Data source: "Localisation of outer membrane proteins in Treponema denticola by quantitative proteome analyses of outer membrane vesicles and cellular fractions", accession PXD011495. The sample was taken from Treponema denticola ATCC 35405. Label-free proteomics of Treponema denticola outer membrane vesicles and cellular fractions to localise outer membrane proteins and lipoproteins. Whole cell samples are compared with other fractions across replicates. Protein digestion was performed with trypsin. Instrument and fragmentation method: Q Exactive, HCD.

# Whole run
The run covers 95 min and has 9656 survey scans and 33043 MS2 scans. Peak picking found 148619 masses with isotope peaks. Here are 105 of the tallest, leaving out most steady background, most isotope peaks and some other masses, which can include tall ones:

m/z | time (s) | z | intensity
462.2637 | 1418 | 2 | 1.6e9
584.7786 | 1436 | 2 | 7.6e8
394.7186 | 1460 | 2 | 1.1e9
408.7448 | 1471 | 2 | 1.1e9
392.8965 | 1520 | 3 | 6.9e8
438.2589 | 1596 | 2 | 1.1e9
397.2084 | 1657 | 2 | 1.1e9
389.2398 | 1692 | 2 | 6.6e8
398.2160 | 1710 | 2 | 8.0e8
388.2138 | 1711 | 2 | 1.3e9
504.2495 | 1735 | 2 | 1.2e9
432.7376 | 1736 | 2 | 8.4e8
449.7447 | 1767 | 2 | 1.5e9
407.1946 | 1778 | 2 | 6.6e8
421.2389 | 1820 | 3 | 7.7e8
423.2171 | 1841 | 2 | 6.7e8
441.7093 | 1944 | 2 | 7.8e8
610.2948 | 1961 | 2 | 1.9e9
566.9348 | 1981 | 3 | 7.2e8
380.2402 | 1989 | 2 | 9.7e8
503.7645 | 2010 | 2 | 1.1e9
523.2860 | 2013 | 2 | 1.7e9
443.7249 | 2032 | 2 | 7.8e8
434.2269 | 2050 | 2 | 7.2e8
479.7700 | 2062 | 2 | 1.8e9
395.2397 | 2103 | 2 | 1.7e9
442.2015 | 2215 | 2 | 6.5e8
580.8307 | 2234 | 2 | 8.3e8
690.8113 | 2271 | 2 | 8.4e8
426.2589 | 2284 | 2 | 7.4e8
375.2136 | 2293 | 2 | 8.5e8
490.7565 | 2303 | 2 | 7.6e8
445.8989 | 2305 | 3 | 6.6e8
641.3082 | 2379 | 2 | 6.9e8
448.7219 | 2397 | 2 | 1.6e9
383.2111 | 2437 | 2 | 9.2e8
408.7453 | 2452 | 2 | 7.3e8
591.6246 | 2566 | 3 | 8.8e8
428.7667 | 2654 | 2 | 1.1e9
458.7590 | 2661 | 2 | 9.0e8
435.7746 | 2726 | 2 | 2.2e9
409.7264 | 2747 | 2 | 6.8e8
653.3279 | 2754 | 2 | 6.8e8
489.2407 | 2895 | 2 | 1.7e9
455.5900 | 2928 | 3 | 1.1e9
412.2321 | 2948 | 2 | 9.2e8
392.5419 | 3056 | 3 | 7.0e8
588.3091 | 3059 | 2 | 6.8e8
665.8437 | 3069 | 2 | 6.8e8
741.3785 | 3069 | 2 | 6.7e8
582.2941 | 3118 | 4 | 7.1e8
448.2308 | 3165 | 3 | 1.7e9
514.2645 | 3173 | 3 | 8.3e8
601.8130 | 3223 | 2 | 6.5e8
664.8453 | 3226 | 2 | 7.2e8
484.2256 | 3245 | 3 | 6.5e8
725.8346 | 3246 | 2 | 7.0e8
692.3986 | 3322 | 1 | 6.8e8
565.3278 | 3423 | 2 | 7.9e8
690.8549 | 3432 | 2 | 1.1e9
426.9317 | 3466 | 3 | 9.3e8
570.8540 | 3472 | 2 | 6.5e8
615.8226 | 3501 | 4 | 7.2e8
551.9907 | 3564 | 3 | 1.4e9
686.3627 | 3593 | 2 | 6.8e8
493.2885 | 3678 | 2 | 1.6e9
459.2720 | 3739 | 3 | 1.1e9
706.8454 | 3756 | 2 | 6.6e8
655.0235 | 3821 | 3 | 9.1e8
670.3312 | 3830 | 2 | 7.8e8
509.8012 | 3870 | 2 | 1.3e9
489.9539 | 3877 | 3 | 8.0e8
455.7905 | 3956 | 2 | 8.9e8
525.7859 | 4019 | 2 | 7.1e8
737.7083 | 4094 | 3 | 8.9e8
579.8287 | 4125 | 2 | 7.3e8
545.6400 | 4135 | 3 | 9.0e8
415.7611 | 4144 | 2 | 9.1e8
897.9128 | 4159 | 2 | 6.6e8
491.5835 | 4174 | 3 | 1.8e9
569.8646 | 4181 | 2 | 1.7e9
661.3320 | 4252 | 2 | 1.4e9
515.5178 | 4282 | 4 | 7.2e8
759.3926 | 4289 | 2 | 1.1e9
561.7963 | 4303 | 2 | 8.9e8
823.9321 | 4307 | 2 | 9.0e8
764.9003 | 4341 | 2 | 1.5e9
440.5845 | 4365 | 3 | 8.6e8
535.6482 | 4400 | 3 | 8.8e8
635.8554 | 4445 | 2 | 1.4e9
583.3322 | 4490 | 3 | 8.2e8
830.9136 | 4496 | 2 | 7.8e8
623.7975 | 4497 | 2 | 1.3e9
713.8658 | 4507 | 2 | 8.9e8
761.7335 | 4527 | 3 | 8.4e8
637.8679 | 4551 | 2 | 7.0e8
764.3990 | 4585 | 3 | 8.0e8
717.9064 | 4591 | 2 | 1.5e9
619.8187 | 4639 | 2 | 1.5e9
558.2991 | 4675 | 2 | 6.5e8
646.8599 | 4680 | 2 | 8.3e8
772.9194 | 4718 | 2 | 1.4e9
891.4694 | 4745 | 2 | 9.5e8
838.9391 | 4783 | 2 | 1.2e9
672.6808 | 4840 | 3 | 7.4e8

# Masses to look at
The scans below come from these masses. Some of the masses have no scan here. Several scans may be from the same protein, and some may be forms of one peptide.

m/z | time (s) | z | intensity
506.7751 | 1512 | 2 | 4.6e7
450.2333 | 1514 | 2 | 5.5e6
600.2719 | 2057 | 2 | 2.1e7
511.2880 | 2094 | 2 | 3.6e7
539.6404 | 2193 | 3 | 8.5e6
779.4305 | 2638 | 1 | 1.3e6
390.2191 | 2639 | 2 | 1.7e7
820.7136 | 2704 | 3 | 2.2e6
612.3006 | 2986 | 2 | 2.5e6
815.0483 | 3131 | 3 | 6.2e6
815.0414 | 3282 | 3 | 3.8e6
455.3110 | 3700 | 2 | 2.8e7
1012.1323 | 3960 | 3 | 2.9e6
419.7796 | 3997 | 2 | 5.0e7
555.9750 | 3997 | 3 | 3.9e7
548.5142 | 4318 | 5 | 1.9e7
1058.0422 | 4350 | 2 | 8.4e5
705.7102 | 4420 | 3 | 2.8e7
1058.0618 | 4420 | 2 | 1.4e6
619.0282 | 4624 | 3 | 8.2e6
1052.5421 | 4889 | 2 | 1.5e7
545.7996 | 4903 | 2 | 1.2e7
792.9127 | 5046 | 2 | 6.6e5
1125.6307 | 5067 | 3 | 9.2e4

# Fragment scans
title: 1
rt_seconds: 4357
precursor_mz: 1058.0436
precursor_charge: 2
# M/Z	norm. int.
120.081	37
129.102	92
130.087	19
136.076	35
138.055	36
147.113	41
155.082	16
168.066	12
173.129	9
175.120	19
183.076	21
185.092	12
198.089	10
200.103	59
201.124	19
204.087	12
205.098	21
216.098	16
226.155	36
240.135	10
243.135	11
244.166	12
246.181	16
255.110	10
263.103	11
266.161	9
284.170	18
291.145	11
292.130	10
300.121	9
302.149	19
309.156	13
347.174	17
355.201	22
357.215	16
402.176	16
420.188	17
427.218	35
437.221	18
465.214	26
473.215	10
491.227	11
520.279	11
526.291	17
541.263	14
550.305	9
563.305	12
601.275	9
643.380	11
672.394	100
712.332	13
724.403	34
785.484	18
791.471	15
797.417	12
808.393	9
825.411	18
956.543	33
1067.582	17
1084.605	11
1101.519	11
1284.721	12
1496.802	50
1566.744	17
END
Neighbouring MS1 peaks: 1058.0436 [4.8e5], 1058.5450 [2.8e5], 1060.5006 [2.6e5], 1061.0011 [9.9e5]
Explained peaks:
y1+	147.113
y2+	246.181
y6+	672.394
y7+	785.484
y9+	956.543
y10+	1084.605
y12+	1284.721
y14+	1496.802
b2+	200.103
b3+	347.174
b5+	491.227
y1-H2O+	129.102
y1-NH3+	130.087
y3-H2O+	357.215
y10-NH3+	1067.582
b2-NH3+	183.076
b5-H2O+	473.215
b6-H2O+	601.275
internal FGS	292.130
internal PDS	300.121
internal QFGS	420.188
internal PSLE	427.218
internal PSLEV	526.291
internal PDSLQ	541.263
imm(F)	120.081
Hits:
1. AQFGSQPDSLQGNLPSLEVK - 0.99
Source protein: ABC transporter, ATP-binding/permease protein (TDE_2559, Q73K06)

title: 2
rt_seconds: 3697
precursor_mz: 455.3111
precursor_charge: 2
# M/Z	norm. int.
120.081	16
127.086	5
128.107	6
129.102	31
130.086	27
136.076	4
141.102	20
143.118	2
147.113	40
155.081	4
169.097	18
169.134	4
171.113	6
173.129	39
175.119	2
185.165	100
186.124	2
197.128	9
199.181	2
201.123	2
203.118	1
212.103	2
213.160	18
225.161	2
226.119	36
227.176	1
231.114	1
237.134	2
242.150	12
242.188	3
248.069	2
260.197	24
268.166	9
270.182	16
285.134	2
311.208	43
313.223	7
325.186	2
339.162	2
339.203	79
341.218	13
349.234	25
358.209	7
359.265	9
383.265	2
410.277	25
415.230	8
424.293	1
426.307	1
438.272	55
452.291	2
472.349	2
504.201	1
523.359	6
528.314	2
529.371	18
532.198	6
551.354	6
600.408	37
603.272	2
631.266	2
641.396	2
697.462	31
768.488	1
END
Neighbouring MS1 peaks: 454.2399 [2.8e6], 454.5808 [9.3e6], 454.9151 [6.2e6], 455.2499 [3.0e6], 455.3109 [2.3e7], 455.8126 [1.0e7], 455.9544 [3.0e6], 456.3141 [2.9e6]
Explained peaks:
y1+	147.113
y2+	260.197
y3+	359.265
y4+	472.349
y5+	529.371
y6+	600.408
y7+	697.462
y7++	349.234
b2+	213.160
b5+	438.272
b6+	551.354
y1-H2O+	129.102
y1-NH3+	130.086
y2-H2O+	242.188
a2+	185.165
a5+	410.277
a6+	523.359
internal PA-CO	141.102
internal GL-CO	143.118
internal PA	169.097
internal GL	171.113
internal PAG	226.119
internal AGL	242.150
internal GLV	270.182
internal IPAG	339.203
internal AGLV	341.218
internal GLVI	383.265
Hits:
1. VIPAGLVIK - 0.99
Source protein: Phosphoribosylformylglycinamidine cyclo-ligase (purM, Q73N89)

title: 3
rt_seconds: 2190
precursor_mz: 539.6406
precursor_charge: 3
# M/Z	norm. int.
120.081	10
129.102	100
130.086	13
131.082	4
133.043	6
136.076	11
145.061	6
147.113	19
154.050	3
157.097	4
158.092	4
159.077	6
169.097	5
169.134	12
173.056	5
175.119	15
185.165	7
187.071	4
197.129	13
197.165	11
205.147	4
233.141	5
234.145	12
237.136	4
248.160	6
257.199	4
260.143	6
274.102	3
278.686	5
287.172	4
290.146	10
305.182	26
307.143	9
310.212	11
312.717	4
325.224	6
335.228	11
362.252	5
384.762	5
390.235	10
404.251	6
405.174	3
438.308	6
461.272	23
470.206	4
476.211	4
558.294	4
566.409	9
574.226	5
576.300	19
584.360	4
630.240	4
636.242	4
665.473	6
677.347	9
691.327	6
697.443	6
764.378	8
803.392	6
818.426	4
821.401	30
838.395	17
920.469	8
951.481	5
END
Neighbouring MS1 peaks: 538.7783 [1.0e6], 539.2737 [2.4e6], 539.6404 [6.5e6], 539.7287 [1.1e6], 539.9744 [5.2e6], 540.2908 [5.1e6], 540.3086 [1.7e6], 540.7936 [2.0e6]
Explained peaks:
y1+	147.113
y2+	248.160
y3+	305.182
y4+	404.251
y5+	461.272
y6+	576.300
y7+	677.347
y8+	764.378
y9+	821.401
y10+	920.469
b2+	260.143
b5+	584.360
b6+	697.443
y1-H2O+	129.102
y1-NH3+	130.086
y3-H2O+	287.172
y6-H2O+	558.294
y9-H2O+	803.392
b4-H2O++	234.145
internal TDG	274.102
internal PVL	310.212
internal KPV	325.224
internal KPVL	438.308
Hits:
1. MKKPVLVGSTDGVGTK - 0.99
Source protein: Phosphoribosylformylglycinamidine cyclo-ligase (purM, Q73N89)

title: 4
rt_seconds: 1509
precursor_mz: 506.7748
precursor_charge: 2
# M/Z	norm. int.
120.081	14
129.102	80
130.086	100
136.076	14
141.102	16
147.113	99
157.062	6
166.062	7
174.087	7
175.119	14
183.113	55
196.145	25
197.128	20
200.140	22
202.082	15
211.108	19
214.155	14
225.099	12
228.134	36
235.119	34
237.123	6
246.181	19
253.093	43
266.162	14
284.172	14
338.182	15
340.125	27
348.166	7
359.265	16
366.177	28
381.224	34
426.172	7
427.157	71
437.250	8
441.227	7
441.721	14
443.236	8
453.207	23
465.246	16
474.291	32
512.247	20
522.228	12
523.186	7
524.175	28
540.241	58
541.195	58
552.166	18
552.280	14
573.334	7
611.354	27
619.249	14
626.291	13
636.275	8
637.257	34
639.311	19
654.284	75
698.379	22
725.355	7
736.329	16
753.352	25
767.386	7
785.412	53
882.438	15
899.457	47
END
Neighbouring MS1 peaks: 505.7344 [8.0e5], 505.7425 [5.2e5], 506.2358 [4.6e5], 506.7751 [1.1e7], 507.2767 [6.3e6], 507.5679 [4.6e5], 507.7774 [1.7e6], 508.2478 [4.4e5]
Explained peaks:
y1+	147.113
y2+	246.181
y3+	359.265
y4+	474.291
y5+	611.354
y6+	698.379
y7+	785.412
y8+	899.457
b2+	228.134
b6+	654.284
y1-H2O+	129.102
y1-NH3+	130.086
y8-NH3+	882.438
y8-H2O++	441.227
y8-NH3++	441.721
b2-NH3+	211.108
b5-NH3+	522.228
b6-H2O+	636.275
b6-NH3+	637.257
a2+	200.140
a6+	626.291
internal NS-CO	174.087
internal NS	202.082
internal SH	225.099
internal HD	253.093
internal SHD	340.125
internal HDL	366.177
internal NSSH	426.172
internal SSHD	427.157
internal SHDL	453.207
internal HDLV	465.246
Hits:
1. INSSHDLVK - 0.99
Source protein: Efflux pump component MtrF (mtrF, Q73K91)

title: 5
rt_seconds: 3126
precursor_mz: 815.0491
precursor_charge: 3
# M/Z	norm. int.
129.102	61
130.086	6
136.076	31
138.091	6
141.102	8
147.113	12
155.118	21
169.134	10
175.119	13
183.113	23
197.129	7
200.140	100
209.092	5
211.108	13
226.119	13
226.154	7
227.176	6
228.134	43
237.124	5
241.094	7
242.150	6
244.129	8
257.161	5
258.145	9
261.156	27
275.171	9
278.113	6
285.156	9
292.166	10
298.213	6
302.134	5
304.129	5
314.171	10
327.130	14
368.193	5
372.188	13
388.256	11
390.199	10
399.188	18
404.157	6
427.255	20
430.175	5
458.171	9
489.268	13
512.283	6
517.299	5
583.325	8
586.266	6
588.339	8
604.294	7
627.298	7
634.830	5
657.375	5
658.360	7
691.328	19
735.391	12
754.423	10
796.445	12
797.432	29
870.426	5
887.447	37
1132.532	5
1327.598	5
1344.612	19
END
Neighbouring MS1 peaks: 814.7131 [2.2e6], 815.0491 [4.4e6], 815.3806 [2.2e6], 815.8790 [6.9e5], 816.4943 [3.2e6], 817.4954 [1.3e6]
Explained peaks:
y1+	147.113
y2+	261.156
y3+	390.199
y4+	489.268
y5+	604.294
y6+	691.328
y8+	887.447
y10+	1132.532
y12+	1344.612
b2+	228.134
b3+	285.156
y1-H2O+	129.102
y1-NH3+	130.086
y2-NH3+	244.129
y3-H2O+	372.188
y8-NH3+	870.426
b2-NH3+	211.108
b4-H2O+	368.193
a2+	200.140
a3+	257.161
internal PV-CO	169.134
internal PV	197.129
internal KP	226.154
internal YN	278.113
internal YK	292.166
internal VSD	302.134
internal PDN	327.130
internal PVSD	399.188
internal PDNM	458.171
internal PVSDVE	627.298
imm(Y)	136.076
Hits:
1. NLGTYNGSYKPDNMPVSDVENK via the M+1 peak - 0.95
Source protein: Efflux pump component MtrF (mtrF, Q73K91)

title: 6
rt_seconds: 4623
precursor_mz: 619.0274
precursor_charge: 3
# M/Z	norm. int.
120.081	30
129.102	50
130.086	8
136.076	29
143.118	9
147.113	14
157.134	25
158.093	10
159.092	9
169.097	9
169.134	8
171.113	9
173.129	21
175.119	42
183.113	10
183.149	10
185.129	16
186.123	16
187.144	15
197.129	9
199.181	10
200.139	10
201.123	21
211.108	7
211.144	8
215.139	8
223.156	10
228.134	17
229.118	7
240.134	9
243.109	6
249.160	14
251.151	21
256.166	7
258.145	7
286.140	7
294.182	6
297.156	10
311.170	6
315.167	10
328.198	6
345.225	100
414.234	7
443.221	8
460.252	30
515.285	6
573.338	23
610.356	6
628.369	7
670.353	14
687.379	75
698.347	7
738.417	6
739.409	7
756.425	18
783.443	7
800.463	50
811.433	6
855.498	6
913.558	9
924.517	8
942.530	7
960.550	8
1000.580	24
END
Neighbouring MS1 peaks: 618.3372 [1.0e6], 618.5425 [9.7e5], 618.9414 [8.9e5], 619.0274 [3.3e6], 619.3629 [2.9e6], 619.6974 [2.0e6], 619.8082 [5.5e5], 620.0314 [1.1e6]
Explained peaks:
y1+	175.119
y3+	345.225
y4+	460.252
y5+	573.338
y6+	687.379
y7+	800.463
y8+	913.558
y9+	1000.580
b2+	186.123
b3+	315.167
b4+	414.234
b5+	515.285
b5++	258.145
b6+	628.369
b8+	756.425
b9+	855.498
b10+	942.530
y1-NH3+	158.093
y3-NH3+	328.198
y4-NH3+	443.221
y6-NH3+	670.353
y7-NH3+	783.443
b2-NH3+	169.097
b3-H2O+	297.156
b6-H2O+	610.356
b8-H2O+	738.417
b8-NH3+	739.409
b10-H2O+	924.517
internal IG-CO	143.118
internal IG	171.113
internal VT-CO	173.129
internal VT-H2O	183.113
internal TI-CO	187.144
internal TI-H2O	197.129
internal LN-CO	200.139
internal VT	201.123
internal EV-H2O	211.108
internal TI	215.139
internal LN	228.134
internal EV	229.118
internal LDG	286.140
Hits:
1. GKEVTIGAVSLLNLDGLR - 0.99
Source protein: Efflux pump component MtrF (mtrF, Q73K91)

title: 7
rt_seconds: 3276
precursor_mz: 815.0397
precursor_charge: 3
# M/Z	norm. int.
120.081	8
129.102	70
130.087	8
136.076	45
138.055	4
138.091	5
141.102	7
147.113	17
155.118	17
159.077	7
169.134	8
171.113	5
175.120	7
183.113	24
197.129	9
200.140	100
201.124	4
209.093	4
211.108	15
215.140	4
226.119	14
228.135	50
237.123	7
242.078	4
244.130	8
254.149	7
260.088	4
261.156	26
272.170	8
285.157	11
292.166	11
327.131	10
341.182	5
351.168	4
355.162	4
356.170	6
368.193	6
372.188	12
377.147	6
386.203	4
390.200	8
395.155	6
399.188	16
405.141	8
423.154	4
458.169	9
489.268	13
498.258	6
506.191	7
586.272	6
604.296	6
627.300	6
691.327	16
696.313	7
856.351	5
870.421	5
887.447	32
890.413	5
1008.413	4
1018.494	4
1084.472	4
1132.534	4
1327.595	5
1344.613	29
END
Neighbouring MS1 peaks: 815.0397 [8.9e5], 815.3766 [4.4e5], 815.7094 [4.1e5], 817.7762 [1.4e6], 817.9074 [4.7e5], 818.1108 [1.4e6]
Explained peaks:
y1+	147.113
y2+	261.156
y3+	390.200
y4+	489.268
y5+	604.296
y6+	691.327
y8+	887.447
y9+	1018.494
y10+	1132.534
y12+	1344.613
y16++	890.413
b2+	228.135
b3+	285.157
b4+	386.203
y1-H2O+	129.102
y1-NH3+	130.087
y2-NH3+	244.130
y3-H2O+	372.188
y8-NH3+	870.421
y12-NH3+	1327.595
b2-NH3+	211.108
b4-H2O+	368.193
a2+	200.140
internal GT	159.077
internal PV-CO	169.134
internal LG	171.113
internal PV	197.129
internal N(+0.98)GS-H2O	242.078
internal N(+0.98)GS	260.088
internal YK	292.166
internal PDN	327.131
internal KPD	341.182
internal PVSD	399.188
internal YN(+0.98)GS	423.154
internal PDNM	458.169
internal PVSDV	498.258
internal PVSDVE	627.300
imm(Y)	136.076
Hits:
1. NLGTYN(+0.98)GSYKPDNMPVSDVENK - 0.95
Source protein: Efflux pump component MtrF (mtrF, Q73K91)

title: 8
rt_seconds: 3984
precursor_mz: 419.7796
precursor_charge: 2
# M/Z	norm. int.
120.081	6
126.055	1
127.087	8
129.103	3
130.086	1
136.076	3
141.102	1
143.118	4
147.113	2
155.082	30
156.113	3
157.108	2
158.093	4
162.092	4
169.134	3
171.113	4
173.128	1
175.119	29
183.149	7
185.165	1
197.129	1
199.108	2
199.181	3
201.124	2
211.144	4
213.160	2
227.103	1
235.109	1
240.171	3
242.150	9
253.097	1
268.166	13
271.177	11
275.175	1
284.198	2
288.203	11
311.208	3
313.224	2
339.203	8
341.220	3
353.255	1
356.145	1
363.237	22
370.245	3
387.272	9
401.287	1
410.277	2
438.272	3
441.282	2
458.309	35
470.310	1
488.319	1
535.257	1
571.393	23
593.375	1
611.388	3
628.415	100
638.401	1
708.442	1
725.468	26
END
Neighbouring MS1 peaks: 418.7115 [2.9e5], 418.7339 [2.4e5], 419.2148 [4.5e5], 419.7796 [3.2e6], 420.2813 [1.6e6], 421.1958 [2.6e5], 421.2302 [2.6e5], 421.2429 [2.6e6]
Explained peaks:
y1+	175.119
y2+	288.203
y3+	387.272
y4+	458.309
y5+	571.393
y6+	628.415
y7+	725.468
y7++	363.237
b2+	211.144
b3+	268.166
y1-H2O+	157.108
y1-NH3+	158.093
y2-NH3+	271.177
y3-NH3+	370.245
y4-NH3+	441.282
y6-NH3+	611.388
y7-NH3+	708.442
a2+	183.149
a3+	240.171
internal PG-CO	127.087
internal GL-CO	143.118
internal PG	155.082
internal GL	171.113
internal VL-CO	185.165
internal VL	213.160
internal GLA	242.150
internal LAV	284.198
internal PGLA	339.203
internal GLAV	341.220
internal PGLAV	438.272
Hits:
1. LPGLAVLR - 0.99
Source protein: Efflux pump component MtrF (mtrF, Q73K91)

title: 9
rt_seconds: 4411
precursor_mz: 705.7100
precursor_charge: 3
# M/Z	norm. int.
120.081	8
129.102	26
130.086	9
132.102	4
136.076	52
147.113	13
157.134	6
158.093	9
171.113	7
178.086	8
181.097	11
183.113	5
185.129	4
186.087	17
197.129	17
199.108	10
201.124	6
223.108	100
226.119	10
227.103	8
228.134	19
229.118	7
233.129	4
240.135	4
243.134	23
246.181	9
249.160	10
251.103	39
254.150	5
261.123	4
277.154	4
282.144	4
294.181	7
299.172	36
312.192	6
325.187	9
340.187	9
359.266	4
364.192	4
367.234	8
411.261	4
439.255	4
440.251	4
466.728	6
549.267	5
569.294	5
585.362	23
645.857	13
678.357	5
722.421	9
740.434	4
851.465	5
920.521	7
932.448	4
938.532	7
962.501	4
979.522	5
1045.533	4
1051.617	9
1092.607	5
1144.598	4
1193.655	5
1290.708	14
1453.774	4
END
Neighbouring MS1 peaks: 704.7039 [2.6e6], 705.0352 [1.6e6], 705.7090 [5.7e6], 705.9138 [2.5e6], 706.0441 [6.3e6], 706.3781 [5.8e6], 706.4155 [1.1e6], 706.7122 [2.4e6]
Explained peaks:
y1+	147.113
y2+	246.181
y3+	359.266
y5+	585.362
y6+	722.421
y7+	851.465
y8+	979.522
y9+	1092.607
y10+	1193.655
y11+	1290.708
y11++	645.857
y12+	1453.774
b2+	251.103
b3+	364.192
b5+	549.267
y1-H2O+	129.102
y1-NH3+	130.086
y8-NH3+	962.501
a2+	223.108
internal AI-CO	157.134
internal NA-CO	158.093
internal PT-CO	171.113
internal PT-H2O	181.097
internal AI	185.129
internal NA	186.087
internal PT	199.108
internal PE	227.103
internal LN	228.134
internal YP-CO	233.129
internal EI	243.134
internal YL-CO	249.160
internal YP	261.123
internal YL	277.154
internal PTL-H2O	294.181
internal LNA	299.172
internal PTL	312.192
internal PEI	340.187
internal PEIV	439.255
internal PTLQ	440.251
internal PTLQE	569.294
imm(Y)	136.076
Hits:
1. SYLNAIYPTLQEHPEIVK - 0.99
Source protein: Phosphoribosylformylglycinamidine cyclo-ligase (purM, Q73N89)

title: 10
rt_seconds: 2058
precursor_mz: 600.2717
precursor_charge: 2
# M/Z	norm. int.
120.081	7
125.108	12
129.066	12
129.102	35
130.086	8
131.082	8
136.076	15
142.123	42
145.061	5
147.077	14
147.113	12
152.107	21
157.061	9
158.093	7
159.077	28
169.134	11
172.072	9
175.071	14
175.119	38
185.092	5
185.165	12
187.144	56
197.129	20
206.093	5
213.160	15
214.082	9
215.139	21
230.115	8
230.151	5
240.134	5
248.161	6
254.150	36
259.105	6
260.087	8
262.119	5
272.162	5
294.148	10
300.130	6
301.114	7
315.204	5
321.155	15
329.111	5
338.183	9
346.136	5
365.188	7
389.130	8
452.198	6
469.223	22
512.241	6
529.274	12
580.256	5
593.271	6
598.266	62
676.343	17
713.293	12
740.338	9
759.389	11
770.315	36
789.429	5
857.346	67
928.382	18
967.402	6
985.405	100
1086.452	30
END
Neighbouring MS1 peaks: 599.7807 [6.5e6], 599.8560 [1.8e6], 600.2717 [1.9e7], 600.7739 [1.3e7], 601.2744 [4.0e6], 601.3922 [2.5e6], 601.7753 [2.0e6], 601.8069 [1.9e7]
Explained peaks:
y1+	175.119
y2+	338.183
y3+	469.223
y4+	598.266
y5+	713.293
y6+	770.315
y7+	857.346
y8+	928.382
y9+	985.405
y10+	1086.452
b2+	215.139
b3+	272.162
y1-NH3+	158.093
y2-NH3+	321.155
y3-NH3+	452.198
y4-H2O+	580.256
y9-H2O+	967.402
b2-H2O+	197.129
b3-H2O+	254.150
a2+	187.144
internal GA	129.066
internal TG-CO	131.082
internal SG	145.061
internal TG	159.077
internal TGA	230.115
internal SGD	260.087
internal SGDE	389.130
imm(Y)	136.076
Hits:
1. LTGASGDEMYR - 0.99
Source protein: Phosphoribosylformylglycinamidine cyclo-ligase (purM, Q73N89)

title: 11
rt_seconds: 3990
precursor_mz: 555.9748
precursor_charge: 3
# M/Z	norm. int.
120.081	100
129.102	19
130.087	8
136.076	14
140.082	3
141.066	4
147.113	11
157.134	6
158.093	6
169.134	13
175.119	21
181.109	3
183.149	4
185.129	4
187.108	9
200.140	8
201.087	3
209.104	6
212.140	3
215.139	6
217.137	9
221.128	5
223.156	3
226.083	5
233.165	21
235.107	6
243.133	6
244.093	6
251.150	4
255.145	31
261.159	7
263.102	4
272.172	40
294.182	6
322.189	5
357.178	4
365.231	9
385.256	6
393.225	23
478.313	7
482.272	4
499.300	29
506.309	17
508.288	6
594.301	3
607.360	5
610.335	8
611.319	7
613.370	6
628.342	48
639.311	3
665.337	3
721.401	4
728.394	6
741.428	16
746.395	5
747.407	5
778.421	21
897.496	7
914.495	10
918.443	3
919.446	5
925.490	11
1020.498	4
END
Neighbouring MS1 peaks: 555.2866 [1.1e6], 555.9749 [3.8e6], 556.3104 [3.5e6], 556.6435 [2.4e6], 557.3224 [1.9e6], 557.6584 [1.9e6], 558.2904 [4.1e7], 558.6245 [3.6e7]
Explained peaks:
y1+	175.119
y2+	272.172
y3+	385.256
y4+	499.300
y5+	628.342
y6+	741.428
b2+	185.129
b4+	393.225
b5+	506.309
b6+	607.360
b8+	721.401
b9+	778.421
b10+	925.490
y1-NH3+	158.093
y2-NH3+	255.145
y4-NH3+	482.272
y5-H2O+	610.335
y5-NH3+	611.319
a2+	157.134
a4+	365.231
a5+	478.313
a10+	897.496
internal AH-CO	181.109
internal AH	209.104
internal IT	215.139
internal HI-CO	223.156
internal EN-H2O	226.083
internal FI-CO	233.165
internal IE	243.133
internal EN	244.093
internal HI	251.150
internal FI	261.159
internal LAH	322.189
internal IEN	357.178
imm(F)	120.081
Hits:
1. ALAHITGGGFIENIPR - 0.99
Source protein: Phosphoribosylformylglycinamidine cyclo-ligase (purM, Q73N89)

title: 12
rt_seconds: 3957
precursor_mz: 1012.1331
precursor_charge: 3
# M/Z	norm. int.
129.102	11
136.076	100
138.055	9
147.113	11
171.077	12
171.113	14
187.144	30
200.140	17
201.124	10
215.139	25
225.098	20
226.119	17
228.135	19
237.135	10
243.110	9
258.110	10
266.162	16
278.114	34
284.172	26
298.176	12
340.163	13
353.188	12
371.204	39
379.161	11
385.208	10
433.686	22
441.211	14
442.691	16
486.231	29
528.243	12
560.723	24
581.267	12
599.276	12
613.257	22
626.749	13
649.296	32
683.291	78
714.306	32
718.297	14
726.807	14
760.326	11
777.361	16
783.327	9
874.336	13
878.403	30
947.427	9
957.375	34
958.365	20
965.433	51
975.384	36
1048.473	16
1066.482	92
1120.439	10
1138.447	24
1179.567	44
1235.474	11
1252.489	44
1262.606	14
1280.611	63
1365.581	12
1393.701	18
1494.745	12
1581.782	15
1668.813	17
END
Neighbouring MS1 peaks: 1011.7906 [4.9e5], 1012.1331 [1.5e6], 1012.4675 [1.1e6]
Explained peaks: -
Hits: no peptide assigned

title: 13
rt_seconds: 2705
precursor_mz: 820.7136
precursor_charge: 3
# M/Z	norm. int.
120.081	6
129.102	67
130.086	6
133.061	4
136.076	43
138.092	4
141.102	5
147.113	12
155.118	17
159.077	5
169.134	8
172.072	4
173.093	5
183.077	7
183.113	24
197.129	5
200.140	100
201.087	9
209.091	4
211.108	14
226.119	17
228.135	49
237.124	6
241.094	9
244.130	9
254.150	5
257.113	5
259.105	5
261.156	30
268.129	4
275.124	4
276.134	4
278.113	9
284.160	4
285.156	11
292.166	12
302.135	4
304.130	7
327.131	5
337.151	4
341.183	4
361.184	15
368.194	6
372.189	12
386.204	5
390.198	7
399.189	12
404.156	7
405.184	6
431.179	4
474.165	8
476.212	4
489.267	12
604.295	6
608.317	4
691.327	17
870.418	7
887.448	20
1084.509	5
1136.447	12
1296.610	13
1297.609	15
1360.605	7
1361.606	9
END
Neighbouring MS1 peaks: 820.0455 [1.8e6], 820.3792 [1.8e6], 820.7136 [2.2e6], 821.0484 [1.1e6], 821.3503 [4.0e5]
Explained peaks:
y1+	147.113
y2+	261.156
y3+	390.198
y4+	489.267
y5+	604.295
y6+	691.327
y8+	887.448
y12+	1360.605
b2+	228.135
b3+	285.156
b4+	386.204
y1-H2O+	129.102
y1-NH3+	130.086
y2-NH3+	244.130
y3-H2O+	372.189
y8-NH3+	870.418
y12-CH4SO+	1296.610
b2-NH3+	211.108
b3-NH3+	268.129
b4-H2O+	368.194
a2+	200.140
internal GT	159.077
internal PV-CO	169.134
internal NG	172.072
internal PV	197.129
internal NGS-H2O	241.094
internal NGS	259.105
internal YN	278.113
internal PVS	284.160
internal YK	292.166
internal VSD	302.135
internal PDN	327.131
internal KPD	341.183
internal PVSD	399.189
internal SDVE	431.179
internal PDNM(+15.99)	474.165
imm(Y)	136.076
y12-CH4SO+ isotope	1297.609
y12+ isotope	1361.606
Hits:
1. NLGTYNGSYKPDNM(+15.99)PVSDVENK via the M+2 peak - 0.90
2. NLGTYN(+0.98)GSYKPDNM(+15.99)PVSDVENK via the M+1 peak - 0.05
Source protein: Efflux pump component MtrF (mtrF, Q73K91)

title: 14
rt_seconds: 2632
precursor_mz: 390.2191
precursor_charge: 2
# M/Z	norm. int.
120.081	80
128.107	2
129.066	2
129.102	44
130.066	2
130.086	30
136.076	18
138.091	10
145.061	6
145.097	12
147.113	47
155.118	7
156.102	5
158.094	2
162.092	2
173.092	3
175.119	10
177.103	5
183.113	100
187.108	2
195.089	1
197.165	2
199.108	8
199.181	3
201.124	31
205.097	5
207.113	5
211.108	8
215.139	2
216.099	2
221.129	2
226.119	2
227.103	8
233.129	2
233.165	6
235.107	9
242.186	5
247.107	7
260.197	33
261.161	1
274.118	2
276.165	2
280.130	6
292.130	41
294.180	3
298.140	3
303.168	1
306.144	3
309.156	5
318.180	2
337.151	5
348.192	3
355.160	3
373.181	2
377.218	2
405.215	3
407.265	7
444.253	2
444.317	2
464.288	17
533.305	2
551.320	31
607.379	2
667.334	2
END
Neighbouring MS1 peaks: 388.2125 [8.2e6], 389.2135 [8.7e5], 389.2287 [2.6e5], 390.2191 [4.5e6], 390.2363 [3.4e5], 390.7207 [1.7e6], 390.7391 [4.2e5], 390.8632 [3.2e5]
Explained peaks:
y1+	147.113
y2+	260.197
y3+	407.265
y4+	464.288
y5+	551.320
y5++	276.165
y1-H2O+	129.102
y1-NH3+	130.086
y2-H2O+	242.186
y5-H2O+	533.305
b2-H2O+	211.108
b3-H2O+	298.140
b4-H2O+	355.160
a2+	201.124
internal SG	145.061
internal GF-CO	177.103
internal VS	187.108
internal GF	205.097
internal FL-CO	233.165
internal FL	261.161
internal SGF-H2O	274.118
internal SGF	292.130
internal GFL	318.180
internal SGFL	405.215
imm(F)	120.081
Hits:
1. EVSGFLK - 0.98
Source protein: Efflux pump component MtrF (mtrF, Q73K91)

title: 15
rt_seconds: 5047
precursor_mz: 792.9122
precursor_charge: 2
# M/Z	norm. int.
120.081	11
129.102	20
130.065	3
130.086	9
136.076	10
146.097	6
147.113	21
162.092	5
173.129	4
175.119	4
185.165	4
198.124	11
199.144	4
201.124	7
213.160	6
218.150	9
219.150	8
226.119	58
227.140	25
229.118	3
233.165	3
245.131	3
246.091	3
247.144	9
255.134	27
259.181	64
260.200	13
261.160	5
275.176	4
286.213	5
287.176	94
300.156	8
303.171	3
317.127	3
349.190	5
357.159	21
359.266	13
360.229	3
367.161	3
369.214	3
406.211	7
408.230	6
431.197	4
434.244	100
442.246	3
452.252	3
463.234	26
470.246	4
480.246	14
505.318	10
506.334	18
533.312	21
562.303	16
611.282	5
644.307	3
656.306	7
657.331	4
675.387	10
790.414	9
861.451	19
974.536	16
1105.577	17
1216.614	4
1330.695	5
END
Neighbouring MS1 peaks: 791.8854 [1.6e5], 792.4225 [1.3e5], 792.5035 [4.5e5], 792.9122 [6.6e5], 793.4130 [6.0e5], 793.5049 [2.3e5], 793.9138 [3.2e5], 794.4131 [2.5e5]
Explained peaks:
y1+	147.113
y2+	218.150
y3+	349.190
y4+	406.211
y5+	463.234
y6+	562.303
y7+	675.387
y8+	790.414
y9+	861.451
y10+	974.536
y11+	1105.577
y13+	1330.695
b2+	255.134
b4+	480.246
b5+	611.282
y1-H2O+	129.102
y1-NH3+	130.086
y2-NH3+	201.124
y12-NH3+	1216.614
y13-NH3++	657.331
a2+	227.140
a4+	452.252
internal GGM	246.091
internal IAD	300.156
internal GGMA	317.127
internal PQM	357.159
internal MIAD	431.197
internal PQMI	470.246
internal PQMIAD	656.306
Hits:
1. (+26.02)-LDPQMIADIVGGMAK - 0.90
Source protein: Phosphoribosylformylglycinamidine cyclo-ligase (purM, Q73N89)

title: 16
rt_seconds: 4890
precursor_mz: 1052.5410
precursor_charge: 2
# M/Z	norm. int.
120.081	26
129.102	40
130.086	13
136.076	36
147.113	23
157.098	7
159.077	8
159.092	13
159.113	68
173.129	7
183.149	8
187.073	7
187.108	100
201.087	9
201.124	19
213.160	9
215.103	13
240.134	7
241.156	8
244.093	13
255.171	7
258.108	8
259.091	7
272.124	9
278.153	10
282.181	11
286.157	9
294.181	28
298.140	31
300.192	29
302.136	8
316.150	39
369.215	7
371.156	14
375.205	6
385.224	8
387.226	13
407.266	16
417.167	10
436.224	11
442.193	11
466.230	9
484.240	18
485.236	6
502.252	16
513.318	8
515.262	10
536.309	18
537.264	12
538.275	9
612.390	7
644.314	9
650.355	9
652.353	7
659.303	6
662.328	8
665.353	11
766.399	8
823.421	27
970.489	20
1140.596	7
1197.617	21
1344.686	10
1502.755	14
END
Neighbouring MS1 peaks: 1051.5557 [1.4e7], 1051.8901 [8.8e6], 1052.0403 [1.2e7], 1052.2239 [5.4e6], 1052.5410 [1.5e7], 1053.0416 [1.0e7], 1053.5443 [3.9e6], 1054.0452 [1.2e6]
Explained peaks:
y1+	147.113
y2+	294.181
y3+	407.266
y4+	536.309
y5+	665.353
y6+	766.399
y7+	823.421
y8+	970.489
y10+	1140.596
y11+	1197.617
y12+	1344.686
y14+	1502.755
b2+	187.108
b3+	300.192
b4+	387.226
b5+	502.252
y1-H2O+	129.102
y1-NH3+	130.086
b3-H2O+	282.181
b4-H2O+	369.215
b5-H2O+	484.240
a2+	159.113
internal VG	157.098
internal GT	159.077
internal LS-CO	173.129
internal LS	201.124
internal VL	213.160
internal DV	215.103
internal EE	259.091
internal DVG	272.124
internal LSD-H2O	298.140
internal SDV	302.136
internal LSD	316.150
internal FGGL	375.205
imm(F)	120.081
Hits:
1. SVLSDVGTFGGLFGTEELFK via the M+1 peak - 0.99
Source protein: Phosphoribosylformylglycinamidine cyclo-ligase (purM, Q73N89)

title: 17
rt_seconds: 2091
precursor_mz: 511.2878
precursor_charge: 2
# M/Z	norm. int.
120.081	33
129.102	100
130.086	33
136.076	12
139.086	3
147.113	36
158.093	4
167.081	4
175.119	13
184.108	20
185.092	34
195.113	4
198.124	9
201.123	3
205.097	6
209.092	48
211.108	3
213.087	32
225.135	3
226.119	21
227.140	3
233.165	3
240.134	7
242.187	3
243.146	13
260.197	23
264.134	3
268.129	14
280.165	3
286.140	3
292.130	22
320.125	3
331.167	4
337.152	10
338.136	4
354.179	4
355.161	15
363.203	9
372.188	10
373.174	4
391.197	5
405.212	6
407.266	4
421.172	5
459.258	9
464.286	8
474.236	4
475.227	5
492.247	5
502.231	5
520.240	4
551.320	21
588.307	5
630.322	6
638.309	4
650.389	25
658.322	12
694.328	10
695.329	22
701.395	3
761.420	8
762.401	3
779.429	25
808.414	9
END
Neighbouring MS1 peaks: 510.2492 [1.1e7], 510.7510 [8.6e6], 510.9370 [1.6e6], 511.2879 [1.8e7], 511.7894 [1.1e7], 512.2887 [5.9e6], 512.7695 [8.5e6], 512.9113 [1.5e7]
Compared with scan 14, the neutral mass is about 242.14 Da heavier. The peaks in common include that scan's y1+, y2+, y3+, y4+ and y5+.
Explained peaks:
y1+	147.113
y2+	260.197
y3+	407.266
y4+	464.286
y5+	551.320
y6+	650.389
y7+	779.429
b2+	243.146
b3+	372.188
y1-H2O+	129.102
y1-NH3+	130.086
y2-H2O+	242.187
y7-H2O+	761.420
y7-NH3+	762.401
b2-H2O+	225.135
b2-NH3+	226.119
b3-H2O+	354.179
b3-NH3+	355.161
internal SGF	292.130
internal EVSG	373.174
internal VSGF	391.197
internal SGFL	405.212
imm(F)	120.081
Hits:
1. NKEVSGFLK - 0.99
Source protein: Efflux pump component MtrF (mtrF, Q73K91)

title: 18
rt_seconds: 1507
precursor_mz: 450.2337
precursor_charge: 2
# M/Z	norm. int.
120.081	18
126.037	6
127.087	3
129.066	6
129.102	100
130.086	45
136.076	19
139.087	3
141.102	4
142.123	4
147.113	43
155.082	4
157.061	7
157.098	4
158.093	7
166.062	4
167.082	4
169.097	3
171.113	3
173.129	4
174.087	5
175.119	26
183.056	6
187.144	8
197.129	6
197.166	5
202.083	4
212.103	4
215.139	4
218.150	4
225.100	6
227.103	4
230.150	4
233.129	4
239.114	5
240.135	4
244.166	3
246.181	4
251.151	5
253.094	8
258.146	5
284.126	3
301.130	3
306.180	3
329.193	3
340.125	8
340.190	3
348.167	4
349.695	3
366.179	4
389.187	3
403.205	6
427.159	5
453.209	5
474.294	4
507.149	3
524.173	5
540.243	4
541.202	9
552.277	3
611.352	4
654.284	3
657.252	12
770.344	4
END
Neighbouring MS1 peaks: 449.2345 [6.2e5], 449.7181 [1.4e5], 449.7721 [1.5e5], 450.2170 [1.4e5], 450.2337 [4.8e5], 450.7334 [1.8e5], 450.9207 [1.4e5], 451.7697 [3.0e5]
Relative to scan 4, this peptide measures about 113.08 Da lighter. The two peak together, so the shorter may have broken off the longer in the ion source. The peaks in common include scan 4's y1+, y2+, y4+ and y5+. Moved by the same mass: that scan's b6+ to 541.202 (b5+ here).
Explained peaks:
y1+	147.113
y2+	246.181
y4+	474.294
y5+	611.352
y5++	306.180
y6++	349.695
b2+	202.083
b5+	541.202
b6+	654.284
y1-H2O+	129.102
y1-NH3+	130.086
b5-NH3+	524.173
a2+	174.087
internal SHD	340.125
internal HDL	366.179
internal SSHD	427.159
internal SHDL	453.209
Hits:
1. NSSHDLVK - 0.99
Source protein: Efflux pump component MtrF (mtrF, Q73K91)

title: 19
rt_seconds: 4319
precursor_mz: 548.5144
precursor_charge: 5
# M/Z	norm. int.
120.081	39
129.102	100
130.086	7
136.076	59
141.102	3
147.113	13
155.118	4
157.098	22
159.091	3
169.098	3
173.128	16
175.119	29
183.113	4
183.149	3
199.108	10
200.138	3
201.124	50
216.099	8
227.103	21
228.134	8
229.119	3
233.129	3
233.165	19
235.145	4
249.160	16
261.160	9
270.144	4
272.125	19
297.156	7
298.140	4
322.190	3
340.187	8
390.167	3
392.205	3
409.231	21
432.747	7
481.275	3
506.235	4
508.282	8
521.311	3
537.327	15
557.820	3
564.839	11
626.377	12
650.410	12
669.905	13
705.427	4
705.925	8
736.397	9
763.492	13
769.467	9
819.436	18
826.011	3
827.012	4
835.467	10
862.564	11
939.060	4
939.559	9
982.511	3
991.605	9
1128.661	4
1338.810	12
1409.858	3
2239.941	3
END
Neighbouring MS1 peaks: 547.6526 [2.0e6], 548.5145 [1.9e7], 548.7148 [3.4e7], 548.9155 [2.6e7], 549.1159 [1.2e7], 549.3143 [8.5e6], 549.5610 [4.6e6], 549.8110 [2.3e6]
Explained peaks:
y1+	175.119
y3+	409.231
y4+	537.327
y5+	650.410
y6+	763.492
y7+	862.564
y8+	991.605
y9+	1128.661
y9++	564.839
y11+	1338.810
y11++	669.905
y12++	705.427
y13++	769.467
y14++	826.011
y16++	939.060
y16+++	626.377
b2+	157.098
b3+	272.125
y3-NH3+	392.205
a2+	129.102
internal AP-CO	141.102
internal AP	169.098
internal TV-CO	173.128
internal TV-H2O	183.113
internal PE-CO	199.108
internal KA	200.138
internal TV	201.124
internal NT	216.099
internal PE	227.103
internal LN	228.134
internal DL	229.119
internal PEL	340.187
internal YPE	390.167
imm(Y)	136.076
Hits:
1. GVDLNTVYPELKAPLHEVLLKPHR - 0.99
Source protein: Phosphoribosylformylglycinamidine cyclo-ligase (purM, Q73N89)

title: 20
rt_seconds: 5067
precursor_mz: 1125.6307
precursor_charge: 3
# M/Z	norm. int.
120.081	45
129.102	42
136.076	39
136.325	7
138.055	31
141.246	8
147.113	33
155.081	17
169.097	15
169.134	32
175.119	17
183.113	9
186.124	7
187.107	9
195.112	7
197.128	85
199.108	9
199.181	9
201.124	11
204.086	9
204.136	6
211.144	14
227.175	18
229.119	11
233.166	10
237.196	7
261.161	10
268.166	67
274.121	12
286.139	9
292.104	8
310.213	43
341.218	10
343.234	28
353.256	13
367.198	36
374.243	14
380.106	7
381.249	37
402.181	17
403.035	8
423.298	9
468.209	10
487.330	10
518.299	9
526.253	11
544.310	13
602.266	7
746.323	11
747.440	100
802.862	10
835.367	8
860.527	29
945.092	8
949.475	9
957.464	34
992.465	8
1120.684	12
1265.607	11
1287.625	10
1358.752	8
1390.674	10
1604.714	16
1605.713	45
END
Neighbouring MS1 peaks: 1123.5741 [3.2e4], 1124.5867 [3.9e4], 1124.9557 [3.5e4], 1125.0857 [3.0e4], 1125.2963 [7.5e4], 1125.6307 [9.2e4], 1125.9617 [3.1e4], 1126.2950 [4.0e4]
Explained peaks:
y1+	147.113
y2+	204.136
y3+	367.198
y7+	747.440
y8+	860.527
y10+	1120.684
b14++	746.323
b15+	1604.714
b15++	802.862
b18++	957.464
y1-H2O+	129.102
y2-H2O+	186.124
y2-NH3+	187.107
internal IPG	268.166
internal LPV	310.213
internal GGLL	341.218
internal LIF	374.243
internal GLLP	381.249
internal LLPV	423.298
internal LLIF	487.330
internal PGLIY	544.310
imm(F)	120.081
imm(Y)	136.076
b15+ isotope	1605.713
Hits:
1. TGEC(+57.02)SISNFMHGGLLPVILLIFLIPGLIYGK via the M+2 peak - 0.90
Source protein: Efflux pump component MtrF (mtrF, Q73K91)

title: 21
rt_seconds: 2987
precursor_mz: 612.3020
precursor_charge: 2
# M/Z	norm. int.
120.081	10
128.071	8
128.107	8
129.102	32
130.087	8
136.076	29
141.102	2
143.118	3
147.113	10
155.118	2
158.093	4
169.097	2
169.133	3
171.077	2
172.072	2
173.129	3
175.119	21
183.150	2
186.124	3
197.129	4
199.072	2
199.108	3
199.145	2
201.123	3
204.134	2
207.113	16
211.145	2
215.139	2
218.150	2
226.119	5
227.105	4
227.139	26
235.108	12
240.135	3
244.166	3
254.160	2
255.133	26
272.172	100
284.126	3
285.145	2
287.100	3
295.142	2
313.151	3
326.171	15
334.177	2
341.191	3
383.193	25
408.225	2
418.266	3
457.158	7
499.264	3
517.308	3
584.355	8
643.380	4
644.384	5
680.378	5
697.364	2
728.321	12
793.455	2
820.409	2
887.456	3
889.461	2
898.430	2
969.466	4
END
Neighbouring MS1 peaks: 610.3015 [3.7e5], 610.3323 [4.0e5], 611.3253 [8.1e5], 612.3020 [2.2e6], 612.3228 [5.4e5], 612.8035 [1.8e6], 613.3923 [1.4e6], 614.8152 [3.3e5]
Explained peaks: -
Hits: unassigned

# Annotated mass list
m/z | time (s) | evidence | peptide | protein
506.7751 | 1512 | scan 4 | INSSHDLVK | mtrF
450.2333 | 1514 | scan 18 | NSSHDLVK | mtrF
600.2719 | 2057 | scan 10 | LTGASGDEMYR | purM
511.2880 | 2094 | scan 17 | NKEVSGFLK | mtrF
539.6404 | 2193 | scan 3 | MKKPVLVGSTDGVGTK | purM
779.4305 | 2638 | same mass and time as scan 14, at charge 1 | EVSGFLK | mtrF
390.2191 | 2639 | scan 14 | EVSGFLK | mtrF
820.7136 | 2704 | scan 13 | NLGTYNGSYKPDNM(+15.99)PVSDVENK via the M+2 peak | mtrF
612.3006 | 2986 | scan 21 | no label | -
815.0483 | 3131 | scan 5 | NLGTYNGSYKPDNMPVSDVENK via the M+1 peak | mtrF
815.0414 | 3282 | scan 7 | NLGTYN(+0.98)GSYKPDNMPVSDVENK | mtrF
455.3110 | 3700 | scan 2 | VIPAGLVIK | purM
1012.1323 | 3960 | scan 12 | no label | -
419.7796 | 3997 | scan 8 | LPGLAVLR | mtrF
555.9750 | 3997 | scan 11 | ALAHITGGGFIENIPR | purM
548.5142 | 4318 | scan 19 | GVDLNTVYPELKAPLHEVLLKPHR | purM
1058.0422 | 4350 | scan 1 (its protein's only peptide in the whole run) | AQFGSQPDSLQGNLPSLEVK | ABC transporter, ATP-binding/permease protein (Q73K06) (rests on one peptide)
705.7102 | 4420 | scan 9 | SYLNAIYPTLQEHPEIVK | purM
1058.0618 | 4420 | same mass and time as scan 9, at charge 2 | SYLNAIYPTLQEHPEIVK | purM
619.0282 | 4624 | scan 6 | GKEVTIGAVSLLNLDGLR | mtrF
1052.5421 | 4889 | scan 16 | SVLSDVGTFGGLFGTEELFK via the M+1 peak | purM
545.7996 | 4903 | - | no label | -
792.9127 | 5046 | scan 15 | (+26.02)-LDPQMIADIVGGMAK | purM
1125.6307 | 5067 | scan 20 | TGEC(+57.02)SISNFMHGGLLPVILLIFLIPGLIYGK via the M+2 peak | mtrF

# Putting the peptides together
- Scans 2, 3, 9, 10, 11, 15, 16 and 19: 8 peptides of Phosphoribosylformylglycinamidine cyclo-ligase (purM, Q73N89). These scans cover residues 55-90, 134-148, 223-289 and 307-317 of its 366 residues.
- Scans 4, 5, 6, 7, 8, 13, 14, 17, 18 and 20: 8 peptides of Efflux pump component MtrF (mtrF, Q73K91). These scans cover residues 6-14, 59-76, 240-261, 287-294, 300-330 and 335-343 of its 516 residues.